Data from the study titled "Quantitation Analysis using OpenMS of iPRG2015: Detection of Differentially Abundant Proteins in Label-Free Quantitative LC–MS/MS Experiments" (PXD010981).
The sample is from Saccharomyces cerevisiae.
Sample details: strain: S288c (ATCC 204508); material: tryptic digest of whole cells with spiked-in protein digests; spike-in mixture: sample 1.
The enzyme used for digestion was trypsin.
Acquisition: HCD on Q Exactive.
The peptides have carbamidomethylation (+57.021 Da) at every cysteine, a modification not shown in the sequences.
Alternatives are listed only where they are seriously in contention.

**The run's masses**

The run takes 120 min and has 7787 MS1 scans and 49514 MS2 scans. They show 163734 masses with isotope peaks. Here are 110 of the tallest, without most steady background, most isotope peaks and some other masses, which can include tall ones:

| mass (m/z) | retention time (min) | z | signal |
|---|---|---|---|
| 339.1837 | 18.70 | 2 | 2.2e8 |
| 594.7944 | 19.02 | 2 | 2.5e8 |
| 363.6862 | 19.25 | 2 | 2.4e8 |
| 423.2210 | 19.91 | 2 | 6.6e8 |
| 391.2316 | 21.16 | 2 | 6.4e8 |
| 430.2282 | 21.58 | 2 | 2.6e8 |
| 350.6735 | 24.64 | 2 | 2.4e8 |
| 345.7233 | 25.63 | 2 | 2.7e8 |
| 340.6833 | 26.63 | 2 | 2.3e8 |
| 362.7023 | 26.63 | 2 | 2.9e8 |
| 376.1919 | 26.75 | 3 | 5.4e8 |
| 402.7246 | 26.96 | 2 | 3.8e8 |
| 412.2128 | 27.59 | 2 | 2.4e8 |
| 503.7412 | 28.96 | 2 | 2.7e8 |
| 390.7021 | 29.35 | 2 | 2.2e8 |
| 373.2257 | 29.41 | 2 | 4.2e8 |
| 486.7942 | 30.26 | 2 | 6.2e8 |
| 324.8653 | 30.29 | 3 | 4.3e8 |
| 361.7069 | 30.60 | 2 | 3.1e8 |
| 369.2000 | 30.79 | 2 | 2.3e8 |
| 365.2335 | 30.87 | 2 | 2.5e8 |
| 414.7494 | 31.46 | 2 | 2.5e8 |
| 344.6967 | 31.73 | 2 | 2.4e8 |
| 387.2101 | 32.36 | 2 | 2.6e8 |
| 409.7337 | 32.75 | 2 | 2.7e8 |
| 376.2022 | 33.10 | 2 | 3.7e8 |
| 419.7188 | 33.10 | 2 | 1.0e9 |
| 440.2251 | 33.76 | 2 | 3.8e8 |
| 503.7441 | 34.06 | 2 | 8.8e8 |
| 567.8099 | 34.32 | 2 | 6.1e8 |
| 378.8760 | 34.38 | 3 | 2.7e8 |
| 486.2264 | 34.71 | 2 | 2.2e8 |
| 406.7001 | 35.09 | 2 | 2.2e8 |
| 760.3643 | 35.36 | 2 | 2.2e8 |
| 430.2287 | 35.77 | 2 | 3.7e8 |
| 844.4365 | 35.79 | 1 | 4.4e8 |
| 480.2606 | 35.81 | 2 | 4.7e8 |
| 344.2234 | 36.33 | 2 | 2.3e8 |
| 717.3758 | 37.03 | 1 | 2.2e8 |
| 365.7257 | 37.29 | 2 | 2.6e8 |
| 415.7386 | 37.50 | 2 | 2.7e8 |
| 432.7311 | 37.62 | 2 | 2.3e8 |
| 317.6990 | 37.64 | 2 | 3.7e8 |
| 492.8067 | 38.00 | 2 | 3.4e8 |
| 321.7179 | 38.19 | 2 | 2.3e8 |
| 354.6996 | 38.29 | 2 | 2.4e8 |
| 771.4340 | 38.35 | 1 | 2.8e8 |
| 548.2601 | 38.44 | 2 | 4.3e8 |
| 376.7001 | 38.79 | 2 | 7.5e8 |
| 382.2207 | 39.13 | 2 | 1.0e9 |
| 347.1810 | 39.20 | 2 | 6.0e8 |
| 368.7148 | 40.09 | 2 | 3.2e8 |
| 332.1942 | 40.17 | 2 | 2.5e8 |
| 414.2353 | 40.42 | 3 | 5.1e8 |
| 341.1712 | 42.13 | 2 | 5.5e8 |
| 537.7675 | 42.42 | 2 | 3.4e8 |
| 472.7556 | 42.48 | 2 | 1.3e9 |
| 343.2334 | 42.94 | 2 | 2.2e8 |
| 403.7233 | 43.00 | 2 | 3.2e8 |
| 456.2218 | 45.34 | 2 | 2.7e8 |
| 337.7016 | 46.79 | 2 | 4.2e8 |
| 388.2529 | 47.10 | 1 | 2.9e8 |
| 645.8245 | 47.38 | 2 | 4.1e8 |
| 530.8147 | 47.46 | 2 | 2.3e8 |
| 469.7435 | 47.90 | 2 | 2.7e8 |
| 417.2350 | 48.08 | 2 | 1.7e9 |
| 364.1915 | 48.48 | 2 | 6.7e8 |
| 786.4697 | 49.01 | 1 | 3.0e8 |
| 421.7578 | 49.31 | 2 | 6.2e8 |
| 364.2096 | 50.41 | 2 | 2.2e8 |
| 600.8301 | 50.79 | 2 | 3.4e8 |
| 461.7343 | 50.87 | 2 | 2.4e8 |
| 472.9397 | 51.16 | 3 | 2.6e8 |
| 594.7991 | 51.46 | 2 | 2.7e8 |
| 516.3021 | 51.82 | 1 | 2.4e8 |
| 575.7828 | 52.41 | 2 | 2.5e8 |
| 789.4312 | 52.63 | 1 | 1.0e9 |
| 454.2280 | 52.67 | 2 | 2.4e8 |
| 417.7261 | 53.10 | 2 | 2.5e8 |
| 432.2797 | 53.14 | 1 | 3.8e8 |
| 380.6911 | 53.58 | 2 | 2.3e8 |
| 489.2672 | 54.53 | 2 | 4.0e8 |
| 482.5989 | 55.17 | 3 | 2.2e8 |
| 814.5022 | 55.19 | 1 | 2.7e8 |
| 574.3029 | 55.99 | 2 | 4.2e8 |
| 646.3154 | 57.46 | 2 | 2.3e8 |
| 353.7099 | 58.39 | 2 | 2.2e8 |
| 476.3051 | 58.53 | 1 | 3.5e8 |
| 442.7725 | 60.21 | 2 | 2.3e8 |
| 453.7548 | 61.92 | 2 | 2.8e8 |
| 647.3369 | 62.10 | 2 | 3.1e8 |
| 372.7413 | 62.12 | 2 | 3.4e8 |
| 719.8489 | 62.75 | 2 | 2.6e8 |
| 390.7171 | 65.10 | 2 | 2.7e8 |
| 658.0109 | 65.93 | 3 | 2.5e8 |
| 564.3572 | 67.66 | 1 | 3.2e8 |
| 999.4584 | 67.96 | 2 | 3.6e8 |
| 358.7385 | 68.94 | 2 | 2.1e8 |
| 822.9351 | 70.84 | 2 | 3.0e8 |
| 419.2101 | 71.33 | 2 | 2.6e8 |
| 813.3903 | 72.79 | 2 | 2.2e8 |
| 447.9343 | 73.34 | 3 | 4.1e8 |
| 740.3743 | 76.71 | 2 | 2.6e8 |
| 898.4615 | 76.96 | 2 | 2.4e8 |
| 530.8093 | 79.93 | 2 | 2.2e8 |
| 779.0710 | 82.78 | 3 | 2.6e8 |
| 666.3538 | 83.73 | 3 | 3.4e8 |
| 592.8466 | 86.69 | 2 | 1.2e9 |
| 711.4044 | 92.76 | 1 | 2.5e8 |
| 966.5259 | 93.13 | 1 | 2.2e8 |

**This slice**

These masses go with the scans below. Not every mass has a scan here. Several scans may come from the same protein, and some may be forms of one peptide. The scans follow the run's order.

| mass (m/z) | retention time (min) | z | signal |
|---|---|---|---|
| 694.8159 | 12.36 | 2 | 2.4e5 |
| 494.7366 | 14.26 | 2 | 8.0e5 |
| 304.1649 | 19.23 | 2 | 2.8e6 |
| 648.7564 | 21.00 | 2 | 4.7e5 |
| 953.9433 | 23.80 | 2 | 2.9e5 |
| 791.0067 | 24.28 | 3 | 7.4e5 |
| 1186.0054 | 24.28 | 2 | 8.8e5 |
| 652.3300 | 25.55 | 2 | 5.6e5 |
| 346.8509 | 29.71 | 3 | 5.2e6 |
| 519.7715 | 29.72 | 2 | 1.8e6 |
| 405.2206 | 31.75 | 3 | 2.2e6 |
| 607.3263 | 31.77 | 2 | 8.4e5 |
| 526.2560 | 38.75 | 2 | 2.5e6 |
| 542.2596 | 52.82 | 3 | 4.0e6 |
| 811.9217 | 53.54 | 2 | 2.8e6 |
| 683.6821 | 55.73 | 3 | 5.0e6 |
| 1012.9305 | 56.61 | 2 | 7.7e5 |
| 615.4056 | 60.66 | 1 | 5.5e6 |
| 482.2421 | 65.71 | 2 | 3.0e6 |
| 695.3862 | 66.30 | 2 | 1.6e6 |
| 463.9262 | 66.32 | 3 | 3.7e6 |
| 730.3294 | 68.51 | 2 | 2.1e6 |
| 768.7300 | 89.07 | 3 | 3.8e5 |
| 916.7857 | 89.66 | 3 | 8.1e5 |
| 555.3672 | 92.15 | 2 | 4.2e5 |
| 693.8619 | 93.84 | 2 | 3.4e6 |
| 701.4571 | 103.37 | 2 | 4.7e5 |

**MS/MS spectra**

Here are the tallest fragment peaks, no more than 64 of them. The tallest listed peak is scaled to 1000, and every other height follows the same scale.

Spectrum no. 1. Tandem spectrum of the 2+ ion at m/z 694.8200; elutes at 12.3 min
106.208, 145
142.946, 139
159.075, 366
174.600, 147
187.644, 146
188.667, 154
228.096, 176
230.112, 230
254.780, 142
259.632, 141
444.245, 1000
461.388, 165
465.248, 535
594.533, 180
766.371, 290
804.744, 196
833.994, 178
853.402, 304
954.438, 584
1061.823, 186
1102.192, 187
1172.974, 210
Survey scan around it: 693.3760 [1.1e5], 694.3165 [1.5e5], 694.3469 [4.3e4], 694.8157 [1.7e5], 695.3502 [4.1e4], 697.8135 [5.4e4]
Leading candidate: SASTSTSTSTSTNR via the M+1 peak (90%)
Assigned peaks:
| m/z | ion |
|---|---|
| 766.371 | y_7 |
| 853.402 | y_8 |
| 954.438 | y_9 |
| 159.075 | b_2 |
| 228.096 | b_3-18 |

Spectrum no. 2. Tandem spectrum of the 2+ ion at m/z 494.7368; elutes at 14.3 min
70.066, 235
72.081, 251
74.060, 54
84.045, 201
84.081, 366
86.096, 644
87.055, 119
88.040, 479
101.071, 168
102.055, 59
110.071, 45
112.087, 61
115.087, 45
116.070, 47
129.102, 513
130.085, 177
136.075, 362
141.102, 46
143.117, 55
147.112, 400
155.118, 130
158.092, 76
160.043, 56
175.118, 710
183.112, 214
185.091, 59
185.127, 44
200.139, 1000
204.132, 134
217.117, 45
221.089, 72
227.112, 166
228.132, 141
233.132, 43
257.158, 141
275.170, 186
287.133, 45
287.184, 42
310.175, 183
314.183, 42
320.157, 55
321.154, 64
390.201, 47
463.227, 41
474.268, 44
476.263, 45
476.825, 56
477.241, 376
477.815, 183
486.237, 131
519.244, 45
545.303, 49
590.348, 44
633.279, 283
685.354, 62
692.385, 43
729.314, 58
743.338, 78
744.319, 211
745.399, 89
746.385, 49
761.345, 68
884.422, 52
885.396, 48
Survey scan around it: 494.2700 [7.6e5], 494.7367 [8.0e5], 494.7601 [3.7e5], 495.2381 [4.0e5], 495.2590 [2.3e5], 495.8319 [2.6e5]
Leading candidate: NLQNEDAGK (99%)
Assigned peaks:
| m/z | ion |
|---|---|
| 147.112 | y_1 |
| 204.132 | y_2 |
| 275.170 | y_3 |
| 390.201 | y_4 |
| 519.244 | y_5 |
| 633.279 | y_6 |
| 761.345 | y_7 |
| 228.132 | b_2 |
| 129.102 | y_1-18 |
| 130.085 | y_1-17 |
| 257.158 | y_3-18 |
| 743.338 | y_7-18 |
| 744.319 | y_7-17 |
| 87.055 | a_1 |
| 200.139 | a_2 |
| 84.045 | immonium E-18 |
| 84.081 | immonium K-17 |
| 86.096 | immonium L/I |
| 88.040 | immonium D |
| 101.071 | immonium Q |
| 102.055 | immonium E |

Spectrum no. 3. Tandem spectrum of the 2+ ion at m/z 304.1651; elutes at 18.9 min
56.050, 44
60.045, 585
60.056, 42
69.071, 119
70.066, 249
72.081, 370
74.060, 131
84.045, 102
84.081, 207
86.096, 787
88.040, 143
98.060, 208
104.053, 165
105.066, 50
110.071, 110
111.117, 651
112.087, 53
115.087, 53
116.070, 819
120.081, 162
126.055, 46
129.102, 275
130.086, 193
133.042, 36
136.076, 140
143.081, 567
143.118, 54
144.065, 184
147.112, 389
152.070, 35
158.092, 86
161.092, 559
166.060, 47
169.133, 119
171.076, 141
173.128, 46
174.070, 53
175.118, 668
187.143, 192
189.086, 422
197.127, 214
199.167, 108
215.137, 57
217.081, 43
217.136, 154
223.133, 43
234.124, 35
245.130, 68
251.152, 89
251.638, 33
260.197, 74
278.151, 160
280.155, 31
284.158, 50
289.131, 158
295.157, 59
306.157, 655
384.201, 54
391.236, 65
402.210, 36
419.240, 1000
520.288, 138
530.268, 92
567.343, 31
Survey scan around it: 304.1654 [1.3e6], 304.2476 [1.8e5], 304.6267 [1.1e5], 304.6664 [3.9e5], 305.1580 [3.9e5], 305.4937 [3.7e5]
Leading candidate: no confident match

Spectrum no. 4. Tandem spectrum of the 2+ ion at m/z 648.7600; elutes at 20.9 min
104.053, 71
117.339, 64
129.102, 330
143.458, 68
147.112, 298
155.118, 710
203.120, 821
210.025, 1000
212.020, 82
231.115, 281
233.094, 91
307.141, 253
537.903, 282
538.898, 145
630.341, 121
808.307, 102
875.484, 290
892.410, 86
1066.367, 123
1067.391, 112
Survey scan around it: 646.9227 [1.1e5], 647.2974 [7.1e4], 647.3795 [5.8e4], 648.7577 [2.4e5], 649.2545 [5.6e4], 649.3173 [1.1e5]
Leading candidate: VMEEEEQDCK (90%)
Assigned peaks:
| m/z | ion |
|---|---|
| 147.112 | y_1 |
| 307.141 | y_2 |
| 808.307 | y_6 |
| 231.115 | b_2 |
| 129.102 | y_1-18 |
| 203.120 | a_2 |
| 104.053 | immonium M |

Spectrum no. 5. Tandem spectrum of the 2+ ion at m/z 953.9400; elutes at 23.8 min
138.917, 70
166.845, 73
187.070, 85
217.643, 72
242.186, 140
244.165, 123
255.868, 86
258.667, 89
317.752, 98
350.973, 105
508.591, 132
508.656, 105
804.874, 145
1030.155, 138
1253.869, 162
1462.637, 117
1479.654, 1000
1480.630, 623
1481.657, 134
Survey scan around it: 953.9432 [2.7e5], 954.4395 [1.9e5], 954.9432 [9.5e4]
Leading candidate: GEIKPSSGTNSTECQSPK (60%)
Assigned peaks:
| m/z | ion |
|---|---|
| 244.165 | y_2 |
| 1479.654 | y_14 |
| 187.070 | b_2 |
| 1462.637 | y_14-17 |

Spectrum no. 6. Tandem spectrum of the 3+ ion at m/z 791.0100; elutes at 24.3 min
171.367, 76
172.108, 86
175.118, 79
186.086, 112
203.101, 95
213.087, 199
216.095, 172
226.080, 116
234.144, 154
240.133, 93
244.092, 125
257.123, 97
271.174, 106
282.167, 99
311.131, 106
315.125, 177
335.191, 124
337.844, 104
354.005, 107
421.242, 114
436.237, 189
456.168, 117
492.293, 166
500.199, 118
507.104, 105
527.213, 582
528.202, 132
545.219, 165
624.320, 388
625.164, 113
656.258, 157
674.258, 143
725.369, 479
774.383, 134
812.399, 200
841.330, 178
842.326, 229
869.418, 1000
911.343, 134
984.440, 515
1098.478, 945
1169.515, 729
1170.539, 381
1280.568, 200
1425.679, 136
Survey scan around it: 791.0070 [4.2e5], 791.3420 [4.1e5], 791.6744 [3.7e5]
Leading candidate: ETENAENASQQANDGSTSTTTSK (99%)
Assigned peaks:
| m/z | ion |
|---|---|
| 234.144 | y_2 |
| 335.191 | y_3 |
| 436.237 | y_4 |
| 624.320 | y_6 |
| 725.369 | y_7 |
| 812.399 | y_8 |
| 869.418 | y_9 |
| 984.440 | y_10 |
| 1098.478 | y_11 |
| 1169.515 | y_12 |
| 545.219 | b_5 |
| 674.258 | b_6 |
| 1280.568 | y_13-17 |
| 213.087 | b_2-18 |
| 456.168 | b_4-18 |
| 527.213 | b_5-18 |
| 528.202 | b_5-17 |
| 656.258 | b_6-18 |
| 841.330 | b_8-18 |
| 842.326 | b_8-17 |
| 203.101 | a_2 |
| 186.086 | internal-NA |
| 216.095 | internal-SQ |
| 226.080 | internal-EN-18 |
| 244.092 | internal-EN |
| 257.123 | internal-QQ |

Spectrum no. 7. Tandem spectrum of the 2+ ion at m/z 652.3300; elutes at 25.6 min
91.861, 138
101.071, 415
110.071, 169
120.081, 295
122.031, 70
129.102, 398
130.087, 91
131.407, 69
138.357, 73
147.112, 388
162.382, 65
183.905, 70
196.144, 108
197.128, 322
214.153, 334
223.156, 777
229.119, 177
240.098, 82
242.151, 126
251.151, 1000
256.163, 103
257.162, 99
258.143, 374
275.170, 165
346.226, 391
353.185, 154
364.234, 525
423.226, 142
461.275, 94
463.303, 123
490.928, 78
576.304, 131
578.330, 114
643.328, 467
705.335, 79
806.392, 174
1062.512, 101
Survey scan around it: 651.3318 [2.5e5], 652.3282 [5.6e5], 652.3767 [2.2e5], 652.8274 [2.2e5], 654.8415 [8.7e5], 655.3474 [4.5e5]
Leading candidate: QLQQTEDSVQK (90%)
Assigned peaks:
| m/z | ion |
|---|---|
| 147.112 | y_1 |
| 275.170 | y_2 |
| 461.275 | y_4 |
| 576.304 | y_5 |
| 705.335 | y_6 |
| 806.392 | y_7 |
| 1062.512 | y_9 |
| 242.151 | b_2 |
| 129.102 | y_1-18 |
| 130.087 | y_1-17 |
| 257.162 | y_2-18 |
| 258.143 | y_2-17 |
| 353.185 | b_3-17 |
| 101.071 | a_1 |
| 214.153 | a_2 |
| 643.328 | precursor-18^2 |

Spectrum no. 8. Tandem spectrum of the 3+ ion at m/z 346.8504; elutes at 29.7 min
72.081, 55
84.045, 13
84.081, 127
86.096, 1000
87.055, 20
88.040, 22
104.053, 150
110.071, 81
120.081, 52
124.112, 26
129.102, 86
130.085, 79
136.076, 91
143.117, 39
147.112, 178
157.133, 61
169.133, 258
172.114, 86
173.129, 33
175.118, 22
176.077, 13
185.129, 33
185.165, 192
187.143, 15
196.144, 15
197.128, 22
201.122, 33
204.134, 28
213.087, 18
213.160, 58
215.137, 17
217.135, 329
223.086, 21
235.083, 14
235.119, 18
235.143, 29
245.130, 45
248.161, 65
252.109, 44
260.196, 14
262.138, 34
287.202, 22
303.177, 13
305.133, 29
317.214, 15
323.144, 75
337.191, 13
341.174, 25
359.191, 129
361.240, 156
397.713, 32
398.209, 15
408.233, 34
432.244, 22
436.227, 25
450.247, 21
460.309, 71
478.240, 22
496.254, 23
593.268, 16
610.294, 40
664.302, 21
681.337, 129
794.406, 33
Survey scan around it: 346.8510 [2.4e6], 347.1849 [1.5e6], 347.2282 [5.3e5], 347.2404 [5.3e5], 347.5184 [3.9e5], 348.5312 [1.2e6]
Leading candidate: IMLANHPDK (99%)
Assigned peaks:
| m/z | ion |
|---|---|
| 147.112 | y_1 |
| 262.138 | y_2 |
| 359.191 | y_3 |
| 496.254 | y_4 |
| 610.294 | y_5 |
| 681.337 | y_6 |
| 341.174 | y_6^2 |
| 794.406 | y_7 |
| 397.713 | y_7^2 |
| 245.130 | b_2 |
| 129.102 | y_1-18 |
| 130.085 | y_1-17 |
| 478.240 | y_4-18 |
| 593.268 | y_5-17 |
| 664.302 | y_6-17 |
| 217.135 | a_2 |
| 157.133 | internal-LA-28 |
| 185.129 | internal-LA |
| 213.087 | internal-PD |
| 235.119 | internal-HP |
| 252.109 | internal-NH |
| 323.144 | internal-ANH |
| 436.227 | internal-LANH |
| 84.081 | immonium K-17 |
| 86.096 | immonium L/I |
| 87.055 | immonium N |
| 88.040 | immonium D |
| 104.053 | immonium M |
| 110.071 | immonium H |

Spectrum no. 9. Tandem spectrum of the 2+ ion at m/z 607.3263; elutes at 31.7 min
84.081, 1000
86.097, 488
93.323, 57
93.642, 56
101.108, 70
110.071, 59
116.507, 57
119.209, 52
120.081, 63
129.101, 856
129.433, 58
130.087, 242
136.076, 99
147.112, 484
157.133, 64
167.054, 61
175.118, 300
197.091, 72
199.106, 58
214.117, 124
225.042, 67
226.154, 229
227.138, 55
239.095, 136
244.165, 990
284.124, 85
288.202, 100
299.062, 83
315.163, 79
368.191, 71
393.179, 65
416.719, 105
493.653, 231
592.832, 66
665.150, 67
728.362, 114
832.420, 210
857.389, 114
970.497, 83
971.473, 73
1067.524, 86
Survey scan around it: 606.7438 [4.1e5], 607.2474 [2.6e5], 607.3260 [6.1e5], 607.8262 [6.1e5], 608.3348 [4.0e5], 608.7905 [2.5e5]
Leading candidate: KAIENGDEIPK (90%)
Assigned peaks:
| m/z | ion |
|---|---|
| 147.112 | y_1 |
| 244.165 | y_2 |
| 728.362 | b_7 |
| 857.389 | b_8 |
| 970.497 | b_9 |
| 1067.524 | b_10 |
| 129.101 | y_1-18 |
| 130.087 | y_1-17 |
| 226.154 | y_2-18 |
| 227.138 | y_2-17 |
| 101.108 | a_1 |
| 84.081 | immonium K-17 |
| 86.097 | immonium L/I |

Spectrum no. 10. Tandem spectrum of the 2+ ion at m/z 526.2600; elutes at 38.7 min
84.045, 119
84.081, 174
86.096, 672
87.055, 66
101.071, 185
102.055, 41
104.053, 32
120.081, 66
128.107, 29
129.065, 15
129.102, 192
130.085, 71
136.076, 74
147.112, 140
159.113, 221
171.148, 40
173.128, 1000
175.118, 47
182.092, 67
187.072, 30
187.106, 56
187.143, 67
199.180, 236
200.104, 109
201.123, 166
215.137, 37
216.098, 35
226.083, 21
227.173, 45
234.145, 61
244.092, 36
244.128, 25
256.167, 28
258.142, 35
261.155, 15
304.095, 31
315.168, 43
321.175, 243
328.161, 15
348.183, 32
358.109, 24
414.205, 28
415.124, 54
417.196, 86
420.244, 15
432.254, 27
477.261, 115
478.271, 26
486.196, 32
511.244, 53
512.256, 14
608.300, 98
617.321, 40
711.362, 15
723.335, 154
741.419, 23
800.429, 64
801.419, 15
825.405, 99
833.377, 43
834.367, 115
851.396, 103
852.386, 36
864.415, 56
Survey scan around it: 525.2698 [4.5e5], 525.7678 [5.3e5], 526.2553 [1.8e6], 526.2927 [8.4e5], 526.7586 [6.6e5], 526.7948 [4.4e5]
Leading candidate: SLQDMGVSSK (90%)
Assigned peaks:
| m/z | ion |
|---|---|
| 147.112 | y_1 |
| 234.145 | y_2 |
| 321.175 | y_3 |
| 420.244 | y_4 |
| 477.261 | y_5 |
| 608.300 | y_6 |
| 723.335 | y_7 |
| 851.396 | y_8 |
| 201.123 | b_2 |
| 129.102 | y_1-18 |
| 130.085 | y_1-17 |
| 833.377 | y_8-18 |
| 834.367 | y_8-17 |
| 417.196 | y_8-18^2 |
| 173.128 | a_2 |
| 159.113 | internal-VS-28 |
| 187.106 | internal-VS |
| 216.098 | internal-QD-28 |
| 244.092 | internal-QD |
| 244.128 | internal-GVS |
| 304.095 | internal-DMG |
| 84.045 | immonium Q-17 |
| 84.081 | immonium K-17 |
| 86.096 | immonium L/I |
| 101.071 | immonium Q |
| 104.053 | immonium M |

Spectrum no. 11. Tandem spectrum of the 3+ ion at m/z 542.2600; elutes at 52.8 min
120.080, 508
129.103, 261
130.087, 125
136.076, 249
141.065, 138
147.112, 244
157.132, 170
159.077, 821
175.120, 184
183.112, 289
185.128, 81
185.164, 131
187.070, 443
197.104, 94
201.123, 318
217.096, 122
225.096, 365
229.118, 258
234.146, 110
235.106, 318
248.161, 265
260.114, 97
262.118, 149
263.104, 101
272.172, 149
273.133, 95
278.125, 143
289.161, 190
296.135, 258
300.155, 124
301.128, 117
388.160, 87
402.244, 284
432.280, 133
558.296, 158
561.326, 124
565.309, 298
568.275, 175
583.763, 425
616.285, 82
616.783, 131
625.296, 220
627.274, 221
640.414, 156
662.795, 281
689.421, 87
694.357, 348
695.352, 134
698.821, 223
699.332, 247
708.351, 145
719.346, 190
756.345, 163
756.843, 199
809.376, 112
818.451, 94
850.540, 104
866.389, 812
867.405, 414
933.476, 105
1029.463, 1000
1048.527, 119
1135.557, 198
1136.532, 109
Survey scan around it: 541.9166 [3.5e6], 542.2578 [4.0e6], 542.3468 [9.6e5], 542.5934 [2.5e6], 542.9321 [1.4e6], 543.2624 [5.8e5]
Leading candidate: LDFNSDDEKEALTK (99%)
Assigned peaks:
| m/z | ion |
|---|---|
| 147.112 | y_1 |
| 248.161 | y_2 |
| 432.280 | y_4 |
| 561.326 | y_5 |
| 689.421 | y_6 |
| 818.451 | y_7 |
| 933.476 | y_8 |
| 1048.527 | y_9 |
| 1135.557 | y_10 |
| 568.275 | y_10^2 |
| 625.296 | y_11^2 |
| 698.821 | y_12^2 |
| 756.345 | y_13^2 |
| 229.118 | b_2 |
| 129.103 | y_1-18 |
| 130.087 | y_1-17 |
| 616.285 | y_11-18^2 |
| 616.783 | y_11-17^2 |
| 201.123 | a_2 |
| 120.080 | immonium F |
| 756.843 | y_13^2 13C |

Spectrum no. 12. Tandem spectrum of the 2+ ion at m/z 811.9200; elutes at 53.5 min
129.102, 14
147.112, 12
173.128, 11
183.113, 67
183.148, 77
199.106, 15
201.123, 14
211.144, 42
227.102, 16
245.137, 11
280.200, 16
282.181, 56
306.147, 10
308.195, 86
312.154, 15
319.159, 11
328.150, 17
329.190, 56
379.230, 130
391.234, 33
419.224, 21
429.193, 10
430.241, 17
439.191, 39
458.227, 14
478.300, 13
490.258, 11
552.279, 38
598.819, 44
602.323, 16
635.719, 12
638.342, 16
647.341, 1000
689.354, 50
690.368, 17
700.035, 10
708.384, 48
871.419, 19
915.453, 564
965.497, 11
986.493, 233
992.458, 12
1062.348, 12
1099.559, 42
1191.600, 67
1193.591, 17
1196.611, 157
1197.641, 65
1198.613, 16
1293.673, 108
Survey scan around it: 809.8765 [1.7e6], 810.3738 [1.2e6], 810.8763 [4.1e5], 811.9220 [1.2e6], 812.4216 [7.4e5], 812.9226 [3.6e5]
Leading candidate: VTEPPIAPESATTPGR (99%)
Assigned peaks:
| m/z | ion |
|---|---|
| 329.190 | y_3 |
| 430.241 | y_4 |
| 602.323 | y_6 |
| 689.354 | y_7 |
| 915.453 | y_9 |
| 458.227 | y_9^2 |
| 986.493 | y_10 |
| 1099.559 | y_11 |
| 1196.611 | y_12 |
| 598.819 | y_12^2 |
| 1293.673 | y_13 |
| 647.341 | y_13^2 |
| 201.123 | b_2 |
| 708.384 | b_7 |
| 1193.591 | b_12 |
| 638.342 | y_13-18^2 |
| 183.113 | b_2-18 |
| 312.154 | b_3-18 |
| 690.368 | b_7-18 |
| 173.128 | a_2 |
| 183.148 | internal-PI-28 |
| 199.106 | internal-TP |
| 211.144 | internal-PI |
| 227.102 | internal-EP |
| 282.181 | internal-PIA |
| 308.195 | internal-PPI |
| 328.150 | internal-TEP |
| 379.230 | internal-PPIA |

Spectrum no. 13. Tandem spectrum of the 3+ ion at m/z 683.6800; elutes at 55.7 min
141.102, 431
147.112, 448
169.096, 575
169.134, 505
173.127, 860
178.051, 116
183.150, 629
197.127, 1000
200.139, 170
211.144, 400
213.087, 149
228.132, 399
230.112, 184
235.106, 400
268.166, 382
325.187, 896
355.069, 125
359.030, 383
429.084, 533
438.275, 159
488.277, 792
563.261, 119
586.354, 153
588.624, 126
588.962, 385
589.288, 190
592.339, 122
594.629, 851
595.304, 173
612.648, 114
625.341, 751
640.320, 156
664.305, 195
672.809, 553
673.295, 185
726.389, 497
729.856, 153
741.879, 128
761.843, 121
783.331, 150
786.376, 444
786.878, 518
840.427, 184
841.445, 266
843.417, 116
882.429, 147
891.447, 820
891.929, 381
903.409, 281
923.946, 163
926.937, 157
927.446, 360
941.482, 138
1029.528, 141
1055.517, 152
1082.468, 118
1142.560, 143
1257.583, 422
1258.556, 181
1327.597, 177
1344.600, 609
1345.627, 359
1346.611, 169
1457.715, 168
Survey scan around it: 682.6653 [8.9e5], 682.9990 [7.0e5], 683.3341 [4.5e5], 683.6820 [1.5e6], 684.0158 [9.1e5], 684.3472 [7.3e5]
Leading candidate: VPAPLNLSDSNTNTHGGNIK (99%)
Assigned peaks:
| m/z | ion |
|---|---|
| 147.112 | y_1 |
| 488.277 | y_5 |
| 625.341 | y_6 |
| 726.389 | y_7 |
| 840.427 | y_8 |
| 941.482 | y_9 |
| 1055.517 | y_10 |
| 1142.560 | y_11 |
| 1257.583 | y_12 |
| 1344.600 | y_13 |
| 672.809 | y_13^2 |
| 1457.715 | y_14 |
| 786.376 | y_15^2 |
| 891.447 | y_17^2 |
| 594.629 | y_17^3 |
| 197.127 | b_2 |
| 268.166 | b_3 |
| 592.339 | b_6 |
| 563.261 | y_11-17^2 |
| 1327.597 | y_13-17 |
| 664.305 | y_13-17^2 |
| 882.429 | y_17-18^2 |
| 169.134 | a_2 |
| 141.102 | internal-PA-28 |
| 169.096 | internal-PA |
| 183.150 | internal-PL-28 |
| 200.139 | internal-LN-28 |
| 211.144 | internal-PL |
| 228.132 | internal-LN |
| 325.187 | internal-PLN |
| 786.878 | y_15^2 13C |

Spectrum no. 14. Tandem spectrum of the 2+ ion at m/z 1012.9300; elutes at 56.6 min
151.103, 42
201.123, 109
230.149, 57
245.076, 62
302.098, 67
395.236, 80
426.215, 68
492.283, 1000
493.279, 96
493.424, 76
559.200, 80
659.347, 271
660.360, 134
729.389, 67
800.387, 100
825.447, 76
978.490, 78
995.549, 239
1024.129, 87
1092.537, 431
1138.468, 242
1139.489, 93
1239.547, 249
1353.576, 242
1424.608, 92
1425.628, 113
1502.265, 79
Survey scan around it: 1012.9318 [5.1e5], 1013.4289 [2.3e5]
Leading candidate: LDEGDAANTGDETEDPFTK (90%)
Assigned peaks:
| m/z | ion |
|---|---|
| 395.236 | y_3 |
| 492.283 | y_4 |
| 1138.468 | y_10 |
| 1239.547 | y_11 |
| 1353.576 | y_12 |
| 1424.608 | y_13 |
| 230.149 | y_2-18 |
| 201.123 | a_2 |
| 245.076 | internal-DE |
| 302.098 | internal-DEG |

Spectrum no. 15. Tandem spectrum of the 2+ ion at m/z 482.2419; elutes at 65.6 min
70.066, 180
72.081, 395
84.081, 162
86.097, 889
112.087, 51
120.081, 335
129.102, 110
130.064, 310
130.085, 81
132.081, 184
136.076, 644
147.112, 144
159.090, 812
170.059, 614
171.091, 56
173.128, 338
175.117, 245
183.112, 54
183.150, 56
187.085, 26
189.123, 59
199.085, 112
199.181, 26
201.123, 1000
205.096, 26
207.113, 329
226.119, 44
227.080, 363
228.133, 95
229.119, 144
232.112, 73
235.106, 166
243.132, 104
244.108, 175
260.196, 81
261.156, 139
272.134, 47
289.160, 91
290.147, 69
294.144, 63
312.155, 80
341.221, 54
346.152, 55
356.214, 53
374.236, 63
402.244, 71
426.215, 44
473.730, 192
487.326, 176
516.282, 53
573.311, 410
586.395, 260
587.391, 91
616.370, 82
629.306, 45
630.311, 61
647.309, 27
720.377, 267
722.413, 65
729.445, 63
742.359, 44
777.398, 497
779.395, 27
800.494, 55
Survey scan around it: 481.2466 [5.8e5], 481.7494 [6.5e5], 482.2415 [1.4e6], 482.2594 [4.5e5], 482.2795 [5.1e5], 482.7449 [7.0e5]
Leading candidate: WGFGNLNR (99%)
Assigned peaks:
| m/z | ion |
|---|---|
| 175.117 | y_1 |
| 289.160 | y_2 |
| 402.244 | y_3 |
| 516.282 | y_4 |
| 573.311 | y_5 |
| 720.377 | y_6 |
| 777.398 | y_7 |
| 244.108 | b_2 |
| 272.134 | y_2-17 |
| 473.730 | precursor-17^2 |
| 86.097 | immonium L/I |
| 112.087 | immonium R-17 |
| 120.081 | immonium F |
| 159.090 | immonium W |

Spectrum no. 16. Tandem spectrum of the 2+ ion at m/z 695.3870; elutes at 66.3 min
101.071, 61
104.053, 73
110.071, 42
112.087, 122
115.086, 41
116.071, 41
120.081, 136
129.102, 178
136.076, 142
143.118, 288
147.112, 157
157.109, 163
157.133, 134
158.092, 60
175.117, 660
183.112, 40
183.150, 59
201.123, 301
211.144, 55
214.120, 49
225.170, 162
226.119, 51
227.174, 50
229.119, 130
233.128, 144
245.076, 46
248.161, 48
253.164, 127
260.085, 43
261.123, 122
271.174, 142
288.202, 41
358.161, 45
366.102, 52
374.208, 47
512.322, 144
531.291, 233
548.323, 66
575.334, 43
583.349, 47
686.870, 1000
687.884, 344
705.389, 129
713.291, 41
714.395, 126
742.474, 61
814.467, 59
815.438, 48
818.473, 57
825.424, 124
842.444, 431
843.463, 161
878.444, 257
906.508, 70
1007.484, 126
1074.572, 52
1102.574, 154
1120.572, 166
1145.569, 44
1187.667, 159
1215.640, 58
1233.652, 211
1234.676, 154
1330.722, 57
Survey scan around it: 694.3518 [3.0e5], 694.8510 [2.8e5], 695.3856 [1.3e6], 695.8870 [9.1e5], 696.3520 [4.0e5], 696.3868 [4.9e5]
Leading candidate: RLIEAMQPYLR (99%)
Assigned peaks:
| m/z | ion |
|---|---|
| 175.117 | y_1 |
| 288.202 | y_2 |
| 548.323 | y_4 |
| 878.444 | y_7 |
| 1007.484 | y_8 |
| 1120.572 | y_9 |
| 1233.652 | y_10 |
| 512.322 | b_4 |
| 583.349 | b_5 |
| 714.395 | b_6 |
| 842.444 | b_7 |
| 1102.574 | b_9 |
| 1215.640 | b_10 |
| 157.109 | y_1-18 |
| 158.092 | y_1-17 |
| 271.174 | y_2-17 |
| 531.291 | y_4-17 |
| 253.164 | b_2-17 |
| 825.424 | b_7-17 |
| 1074.572 | a_9 |
| 686.870 | precursor-17^2 |
| 226.119 | internal-QP |
| 227.174 | internal-LI |
| 233.128 | internal-PY-28 |
| 261.123 | internal-PY |
| 101.071 | immonium Q |
| 104.053 | immonium M |
| 112.087 | immonium R-17 |
| 136.076 | immonium Y |

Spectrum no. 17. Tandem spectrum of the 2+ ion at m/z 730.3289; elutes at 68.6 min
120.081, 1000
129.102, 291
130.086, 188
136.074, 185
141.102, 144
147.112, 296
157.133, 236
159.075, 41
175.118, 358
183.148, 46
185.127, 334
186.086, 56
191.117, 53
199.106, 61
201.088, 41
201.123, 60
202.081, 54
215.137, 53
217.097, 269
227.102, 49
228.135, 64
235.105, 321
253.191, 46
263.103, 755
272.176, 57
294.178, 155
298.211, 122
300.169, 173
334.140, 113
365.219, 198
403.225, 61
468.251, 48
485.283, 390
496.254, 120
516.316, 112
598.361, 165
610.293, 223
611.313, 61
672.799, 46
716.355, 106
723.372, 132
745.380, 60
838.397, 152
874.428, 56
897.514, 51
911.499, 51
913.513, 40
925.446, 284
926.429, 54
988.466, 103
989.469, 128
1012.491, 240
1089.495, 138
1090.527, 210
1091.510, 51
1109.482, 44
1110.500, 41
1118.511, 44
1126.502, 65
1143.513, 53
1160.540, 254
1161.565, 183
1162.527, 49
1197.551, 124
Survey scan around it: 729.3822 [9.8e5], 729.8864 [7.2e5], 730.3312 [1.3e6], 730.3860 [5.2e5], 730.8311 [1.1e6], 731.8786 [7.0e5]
Leading candidate: FDANSSDINMAFK (99%)
Assigned peaks:
| m/z | ion |
|---|---|
| 147.112 | y_1 |
| 294.178 | y_2 |
| 365.219 | y_3 |
| 496.254 | y_4 |
| 610.293 | y_5 |
| 723.372 | y_6 |
| 838.397 | y_7 |
| 925.446 | y_8 |
| 1012.491 | y_9 |
| 1126.502 | y_10 |
| 1197.551 | y_11 |
| 263.103 | b_2 |
| 334.140 | b_3 |
| 129.102 | y_1-18 |
| 130.086 | y_1-17 |
| 1109.482 | y_10-17 |
| 235.105 | a_2 |
| 186.086 | internal-AN |
| 202.081 | internal-NS |
| 228.135 | internal-IN |
| 120.081 | immonium F |

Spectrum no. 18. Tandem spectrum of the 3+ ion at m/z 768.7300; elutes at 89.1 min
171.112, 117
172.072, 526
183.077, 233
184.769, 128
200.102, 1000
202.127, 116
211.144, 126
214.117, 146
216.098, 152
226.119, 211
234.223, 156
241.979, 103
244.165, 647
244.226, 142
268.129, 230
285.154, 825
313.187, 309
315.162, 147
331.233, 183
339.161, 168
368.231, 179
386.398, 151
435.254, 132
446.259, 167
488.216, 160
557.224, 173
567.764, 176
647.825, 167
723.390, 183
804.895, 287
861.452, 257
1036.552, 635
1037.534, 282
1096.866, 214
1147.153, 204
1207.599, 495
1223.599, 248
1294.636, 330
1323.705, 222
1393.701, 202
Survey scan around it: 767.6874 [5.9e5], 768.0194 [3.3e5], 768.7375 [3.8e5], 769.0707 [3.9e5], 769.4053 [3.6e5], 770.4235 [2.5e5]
Leading candidate: NGLAQLVSQVSGNPQDHIDALK (90%)
Assigned peaks:
| m/z | ion |
|---|---|
| 331.233 | y_3 |
| 446.259 | y_4 |
| 1036.552 | y_9 |
| 1207.599 | y_11 |
| 1294.636 | y_12 |
| 647.825 | y_12^2 |
| 1393.701 | y_13 |
| 804.895 | y_15^2 |
| 172.072 | b_2 |
| 285.154 | b_3 |
| 268.129 | b_3-17 |
| 339.161 | b_4-17 |
| 171.112 | internal-GL |
| 200.102 | internal-AQ |
| 216.098 | internal-SQ |
| 226.119 | internal-PQ |
| 313.187 | internal-LAQ |

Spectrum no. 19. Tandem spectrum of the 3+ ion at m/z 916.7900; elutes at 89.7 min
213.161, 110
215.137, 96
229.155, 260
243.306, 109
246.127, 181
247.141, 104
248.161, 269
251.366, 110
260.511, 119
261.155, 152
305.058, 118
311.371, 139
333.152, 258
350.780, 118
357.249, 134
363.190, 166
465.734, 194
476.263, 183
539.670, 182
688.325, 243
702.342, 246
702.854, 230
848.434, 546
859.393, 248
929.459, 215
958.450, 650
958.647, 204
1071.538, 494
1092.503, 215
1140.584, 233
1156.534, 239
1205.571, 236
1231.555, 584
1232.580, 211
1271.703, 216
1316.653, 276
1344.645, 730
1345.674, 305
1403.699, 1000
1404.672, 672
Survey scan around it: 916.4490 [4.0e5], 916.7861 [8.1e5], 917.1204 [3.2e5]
Leading candidate: TDRVTDGNVLCIPTLEDGTVDIDTK via the M+1 peak (99%)
Assigned peaks:
| m/z | ion |
|---|---|
| 248.161 | y_2 |
| 363.190 | y_3 |
| 476.263 | y_4 |
| 848.434 | y_8 |
| 1092.503 | y_10 |
| 1205.571 | y_11 |
| 1403.699 | y_13 |
| 702.342 | y_13^2 |
| 688.325 | b_6 |
| 859.393 | b_8 |
| 958.450 | b_9 |
| 1071.538 | b_10 |
| 1231.555 | b_11 |
| 1344.645 | b_12 |
| 1316.653 | a_12 |
| 213.161 | internal-VL |
| 215.137 | internal-TL |

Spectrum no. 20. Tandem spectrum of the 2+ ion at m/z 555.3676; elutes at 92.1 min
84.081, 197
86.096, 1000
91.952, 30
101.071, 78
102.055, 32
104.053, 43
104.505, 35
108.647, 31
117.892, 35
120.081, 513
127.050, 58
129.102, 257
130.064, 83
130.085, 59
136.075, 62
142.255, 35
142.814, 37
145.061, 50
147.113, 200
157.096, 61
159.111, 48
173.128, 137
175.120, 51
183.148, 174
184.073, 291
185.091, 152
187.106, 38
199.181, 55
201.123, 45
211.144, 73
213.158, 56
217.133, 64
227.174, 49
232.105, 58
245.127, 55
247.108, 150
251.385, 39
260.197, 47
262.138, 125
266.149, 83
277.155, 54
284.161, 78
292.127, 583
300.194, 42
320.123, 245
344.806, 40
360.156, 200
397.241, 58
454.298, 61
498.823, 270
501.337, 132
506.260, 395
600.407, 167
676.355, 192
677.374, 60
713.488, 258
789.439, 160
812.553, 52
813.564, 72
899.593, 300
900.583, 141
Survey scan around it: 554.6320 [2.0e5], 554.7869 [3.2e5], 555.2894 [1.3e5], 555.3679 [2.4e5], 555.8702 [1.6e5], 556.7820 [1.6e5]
Leading candidate: LPSVLVLQLK (99%)
Assigned peaks:
| m/z | ion |
|---|---|
| 147.113 | y_1 |
| 260.197 | y_2 |
| 501.337 | y_4 |
| 600.407 | y_5 |
| 713.488 | y_6 |
| 812.553 | y_7 |
| 899.593 | y_8 |
| 498.823 | y_9^2 |
| 211.144 | b_2 |
| 397.241 | b_4 |
| 129.102 | y_1-18 |
| 130.085 | y_1-17 |
| 183.148 | a_2 |
| 266.149 | internal-PSV-18 |
| 284.161 | internal-PSV |
| 454.298 | internal-LVLQ |
| 84.081 | immonium K-17 |
| 86.096 | immonium L/I |
| 101.071 | immonium Q |

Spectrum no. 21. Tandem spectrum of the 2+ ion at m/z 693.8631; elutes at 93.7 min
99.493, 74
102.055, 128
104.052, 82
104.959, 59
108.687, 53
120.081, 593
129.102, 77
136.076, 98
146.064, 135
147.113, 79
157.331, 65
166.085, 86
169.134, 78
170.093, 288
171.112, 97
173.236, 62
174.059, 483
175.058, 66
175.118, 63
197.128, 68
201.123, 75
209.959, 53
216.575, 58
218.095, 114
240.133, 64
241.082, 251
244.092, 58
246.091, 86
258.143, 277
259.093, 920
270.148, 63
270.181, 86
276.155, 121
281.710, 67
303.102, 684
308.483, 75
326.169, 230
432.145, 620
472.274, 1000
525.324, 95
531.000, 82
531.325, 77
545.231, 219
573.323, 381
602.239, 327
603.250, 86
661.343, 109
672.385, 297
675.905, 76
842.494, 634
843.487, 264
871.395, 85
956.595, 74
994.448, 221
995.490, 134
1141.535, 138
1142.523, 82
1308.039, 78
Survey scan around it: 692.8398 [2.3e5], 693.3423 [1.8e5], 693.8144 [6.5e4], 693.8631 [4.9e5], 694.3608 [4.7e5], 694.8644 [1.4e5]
Leading candidate: (+42.01)-MEELGIVTPVEK (99%)
Assigned peaks:
| m/z | ion |
|---|---|
| 147.113 | y_1 |
| 276.155 | y_2 |
| 472.274 | y_4 |
| 573.323 | y_5 |
| 672.385 | y_6 |
| 842.494 | y_8 |
| 174.059 | b_1 |
| 303.102 | b_2 |
| 432.145 | b_3 |
| 545.231 | b_4 |
| 602.239 | b_5 |
| 129.102 | y_1-18 |
| 258.143 | y_2-18 |
| 146.064 | a_1 |
| 169.134 | internal-PV-28 |
| 171.112 | internal-LG |
| 197.128 | internal-PV |
| 201.123 | internal-VT |
| 241.082 | internal-EE-18 |
| 259.093 | internal-EE |
| 270.181 | internal-GIV |
| 326.169 | internal-PVE |
| 102.055 | immonium E |
| 104.052 | immonium M |

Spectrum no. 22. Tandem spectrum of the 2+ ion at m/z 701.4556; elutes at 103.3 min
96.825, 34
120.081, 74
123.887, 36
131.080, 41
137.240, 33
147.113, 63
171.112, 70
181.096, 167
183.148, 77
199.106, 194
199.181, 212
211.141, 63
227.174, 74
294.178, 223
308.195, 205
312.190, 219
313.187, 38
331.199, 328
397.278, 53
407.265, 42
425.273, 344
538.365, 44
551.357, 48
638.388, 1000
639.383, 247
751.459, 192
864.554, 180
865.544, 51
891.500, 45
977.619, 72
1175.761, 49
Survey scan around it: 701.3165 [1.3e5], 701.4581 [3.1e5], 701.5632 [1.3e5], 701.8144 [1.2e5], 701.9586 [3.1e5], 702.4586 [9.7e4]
Leading candidate: LLPTIIIPPIPSK (99%)
Assigned peaks:
| m/z | ion |
|---|---|
| 147.113 | y_1 |
| 331.199 | y_3 |
| 638.388 | y_6 |
| 751.459 | y_7 |
| 864.554 | y_8 |
| 1175.761 | y_11 |
| 227.174 | b_2 |
| 425.273 | b_4 |
| 538.365 | b_5 |
| 313.187 | y_3-18 |
| 407.265 | b_4-18 |
| 199.181 | a_2 |
| 397.278 | a_4 |
| 171.112 | internal-PT-28 |
| 181.096 | internal-PT-18 |
| 199.106 | internal-PT |
| 308.195 | internal-IPP |
| 312.190 | internal-LPT |

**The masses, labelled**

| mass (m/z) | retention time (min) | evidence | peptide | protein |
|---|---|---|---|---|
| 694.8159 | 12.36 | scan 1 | SASTSTSTSTSTNR via the M+1 peak | DIG1 |
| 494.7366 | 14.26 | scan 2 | NLQNEDAGK | SXM1 |
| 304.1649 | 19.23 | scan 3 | unassigned | - |
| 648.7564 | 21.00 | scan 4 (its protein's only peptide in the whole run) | VMEEEEQDCK | POP8 (rests on one peptide) |
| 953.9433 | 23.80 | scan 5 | GEIKPSSGTNSTECQSPK (uncertain) | XRN1, if the peptide is right |
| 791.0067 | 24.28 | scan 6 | ETENAENASQQANDGSTSTTTSK | ABP140 |
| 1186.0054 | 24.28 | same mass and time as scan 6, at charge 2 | ETENAENASQQANDGSTSTTTSK | ABP140 |
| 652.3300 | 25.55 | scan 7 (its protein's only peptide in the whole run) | QLQQTEDSVQK | TAF7 (rests on one peptide) |
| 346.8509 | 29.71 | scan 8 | IMLANHPDK | PAM18 |
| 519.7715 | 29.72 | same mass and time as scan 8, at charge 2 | IMLANHPDK | PAM18 |
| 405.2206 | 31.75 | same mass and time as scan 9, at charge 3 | KAIENGDEIPK | XRN1 |
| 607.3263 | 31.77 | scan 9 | KAIENGDEIPK | XRN1 |
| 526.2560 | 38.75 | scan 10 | SLQDMGVSSK | TPO3 |
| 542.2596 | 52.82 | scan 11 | LDFNSDDEKEALTK | MTR4 |
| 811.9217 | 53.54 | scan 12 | VTEPPIAPESATTPGR | RAD23 |
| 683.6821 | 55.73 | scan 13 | VPAPLNLSDSNTNTHGGNIK | DIG1 |
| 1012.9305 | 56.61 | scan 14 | LDEGDAANTGDETEDPFTK | UBC6 |
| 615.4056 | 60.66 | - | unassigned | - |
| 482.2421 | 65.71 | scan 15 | WGFGNLNR | SXM1 |
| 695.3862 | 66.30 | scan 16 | RLIEAMQPYLR | XRN1 |
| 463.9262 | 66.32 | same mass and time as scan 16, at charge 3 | RLIEAMQPYLR | XRN1 |
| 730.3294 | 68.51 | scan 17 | FDANSSDINMAFK | SXM1 |
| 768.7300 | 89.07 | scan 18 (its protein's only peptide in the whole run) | NGLAQLVSQVSGNPQDHIDALK | SSL1 (rests on one peptide) |
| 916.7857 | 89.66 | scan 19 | TDRVTDGNVLCIPTLEDGTVDIDTK via the M+1 peak | YPR1 |
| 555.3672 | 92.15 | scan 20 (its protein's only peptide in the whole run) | LPSVLVLQLK | UBP8 (rests on one peptide) |
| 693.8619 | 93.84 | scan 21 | (+42.01)-MEELGIVTPVEK | RPT3 |
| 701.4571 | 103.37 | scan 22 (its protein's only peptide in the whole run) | LLPTIIIPPIPSK | SNX41 (rests on one peptide) |

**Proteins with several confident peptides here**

- Scans 1 and 13: 2 peptides of Down-regulator of invasive growth 1 (DIG1, Q03063). These scans cover residues 101-120 and 337-350 of its 452 residues.
- Scans 2, 15 and 17: 3 peptides of Importin beta SMX1 (SXM1, Q04175). These scans cover residues 258-265, 416-428 and 910-918 of its 944 residues.
- Scans 9 and 16: 2 peptides of 5'-3' exoribonuclease 1 (XRN1, P22147). These scans cover residues 114-124 and 651-661 of its 1528 residues. Scan 5 may belong here too.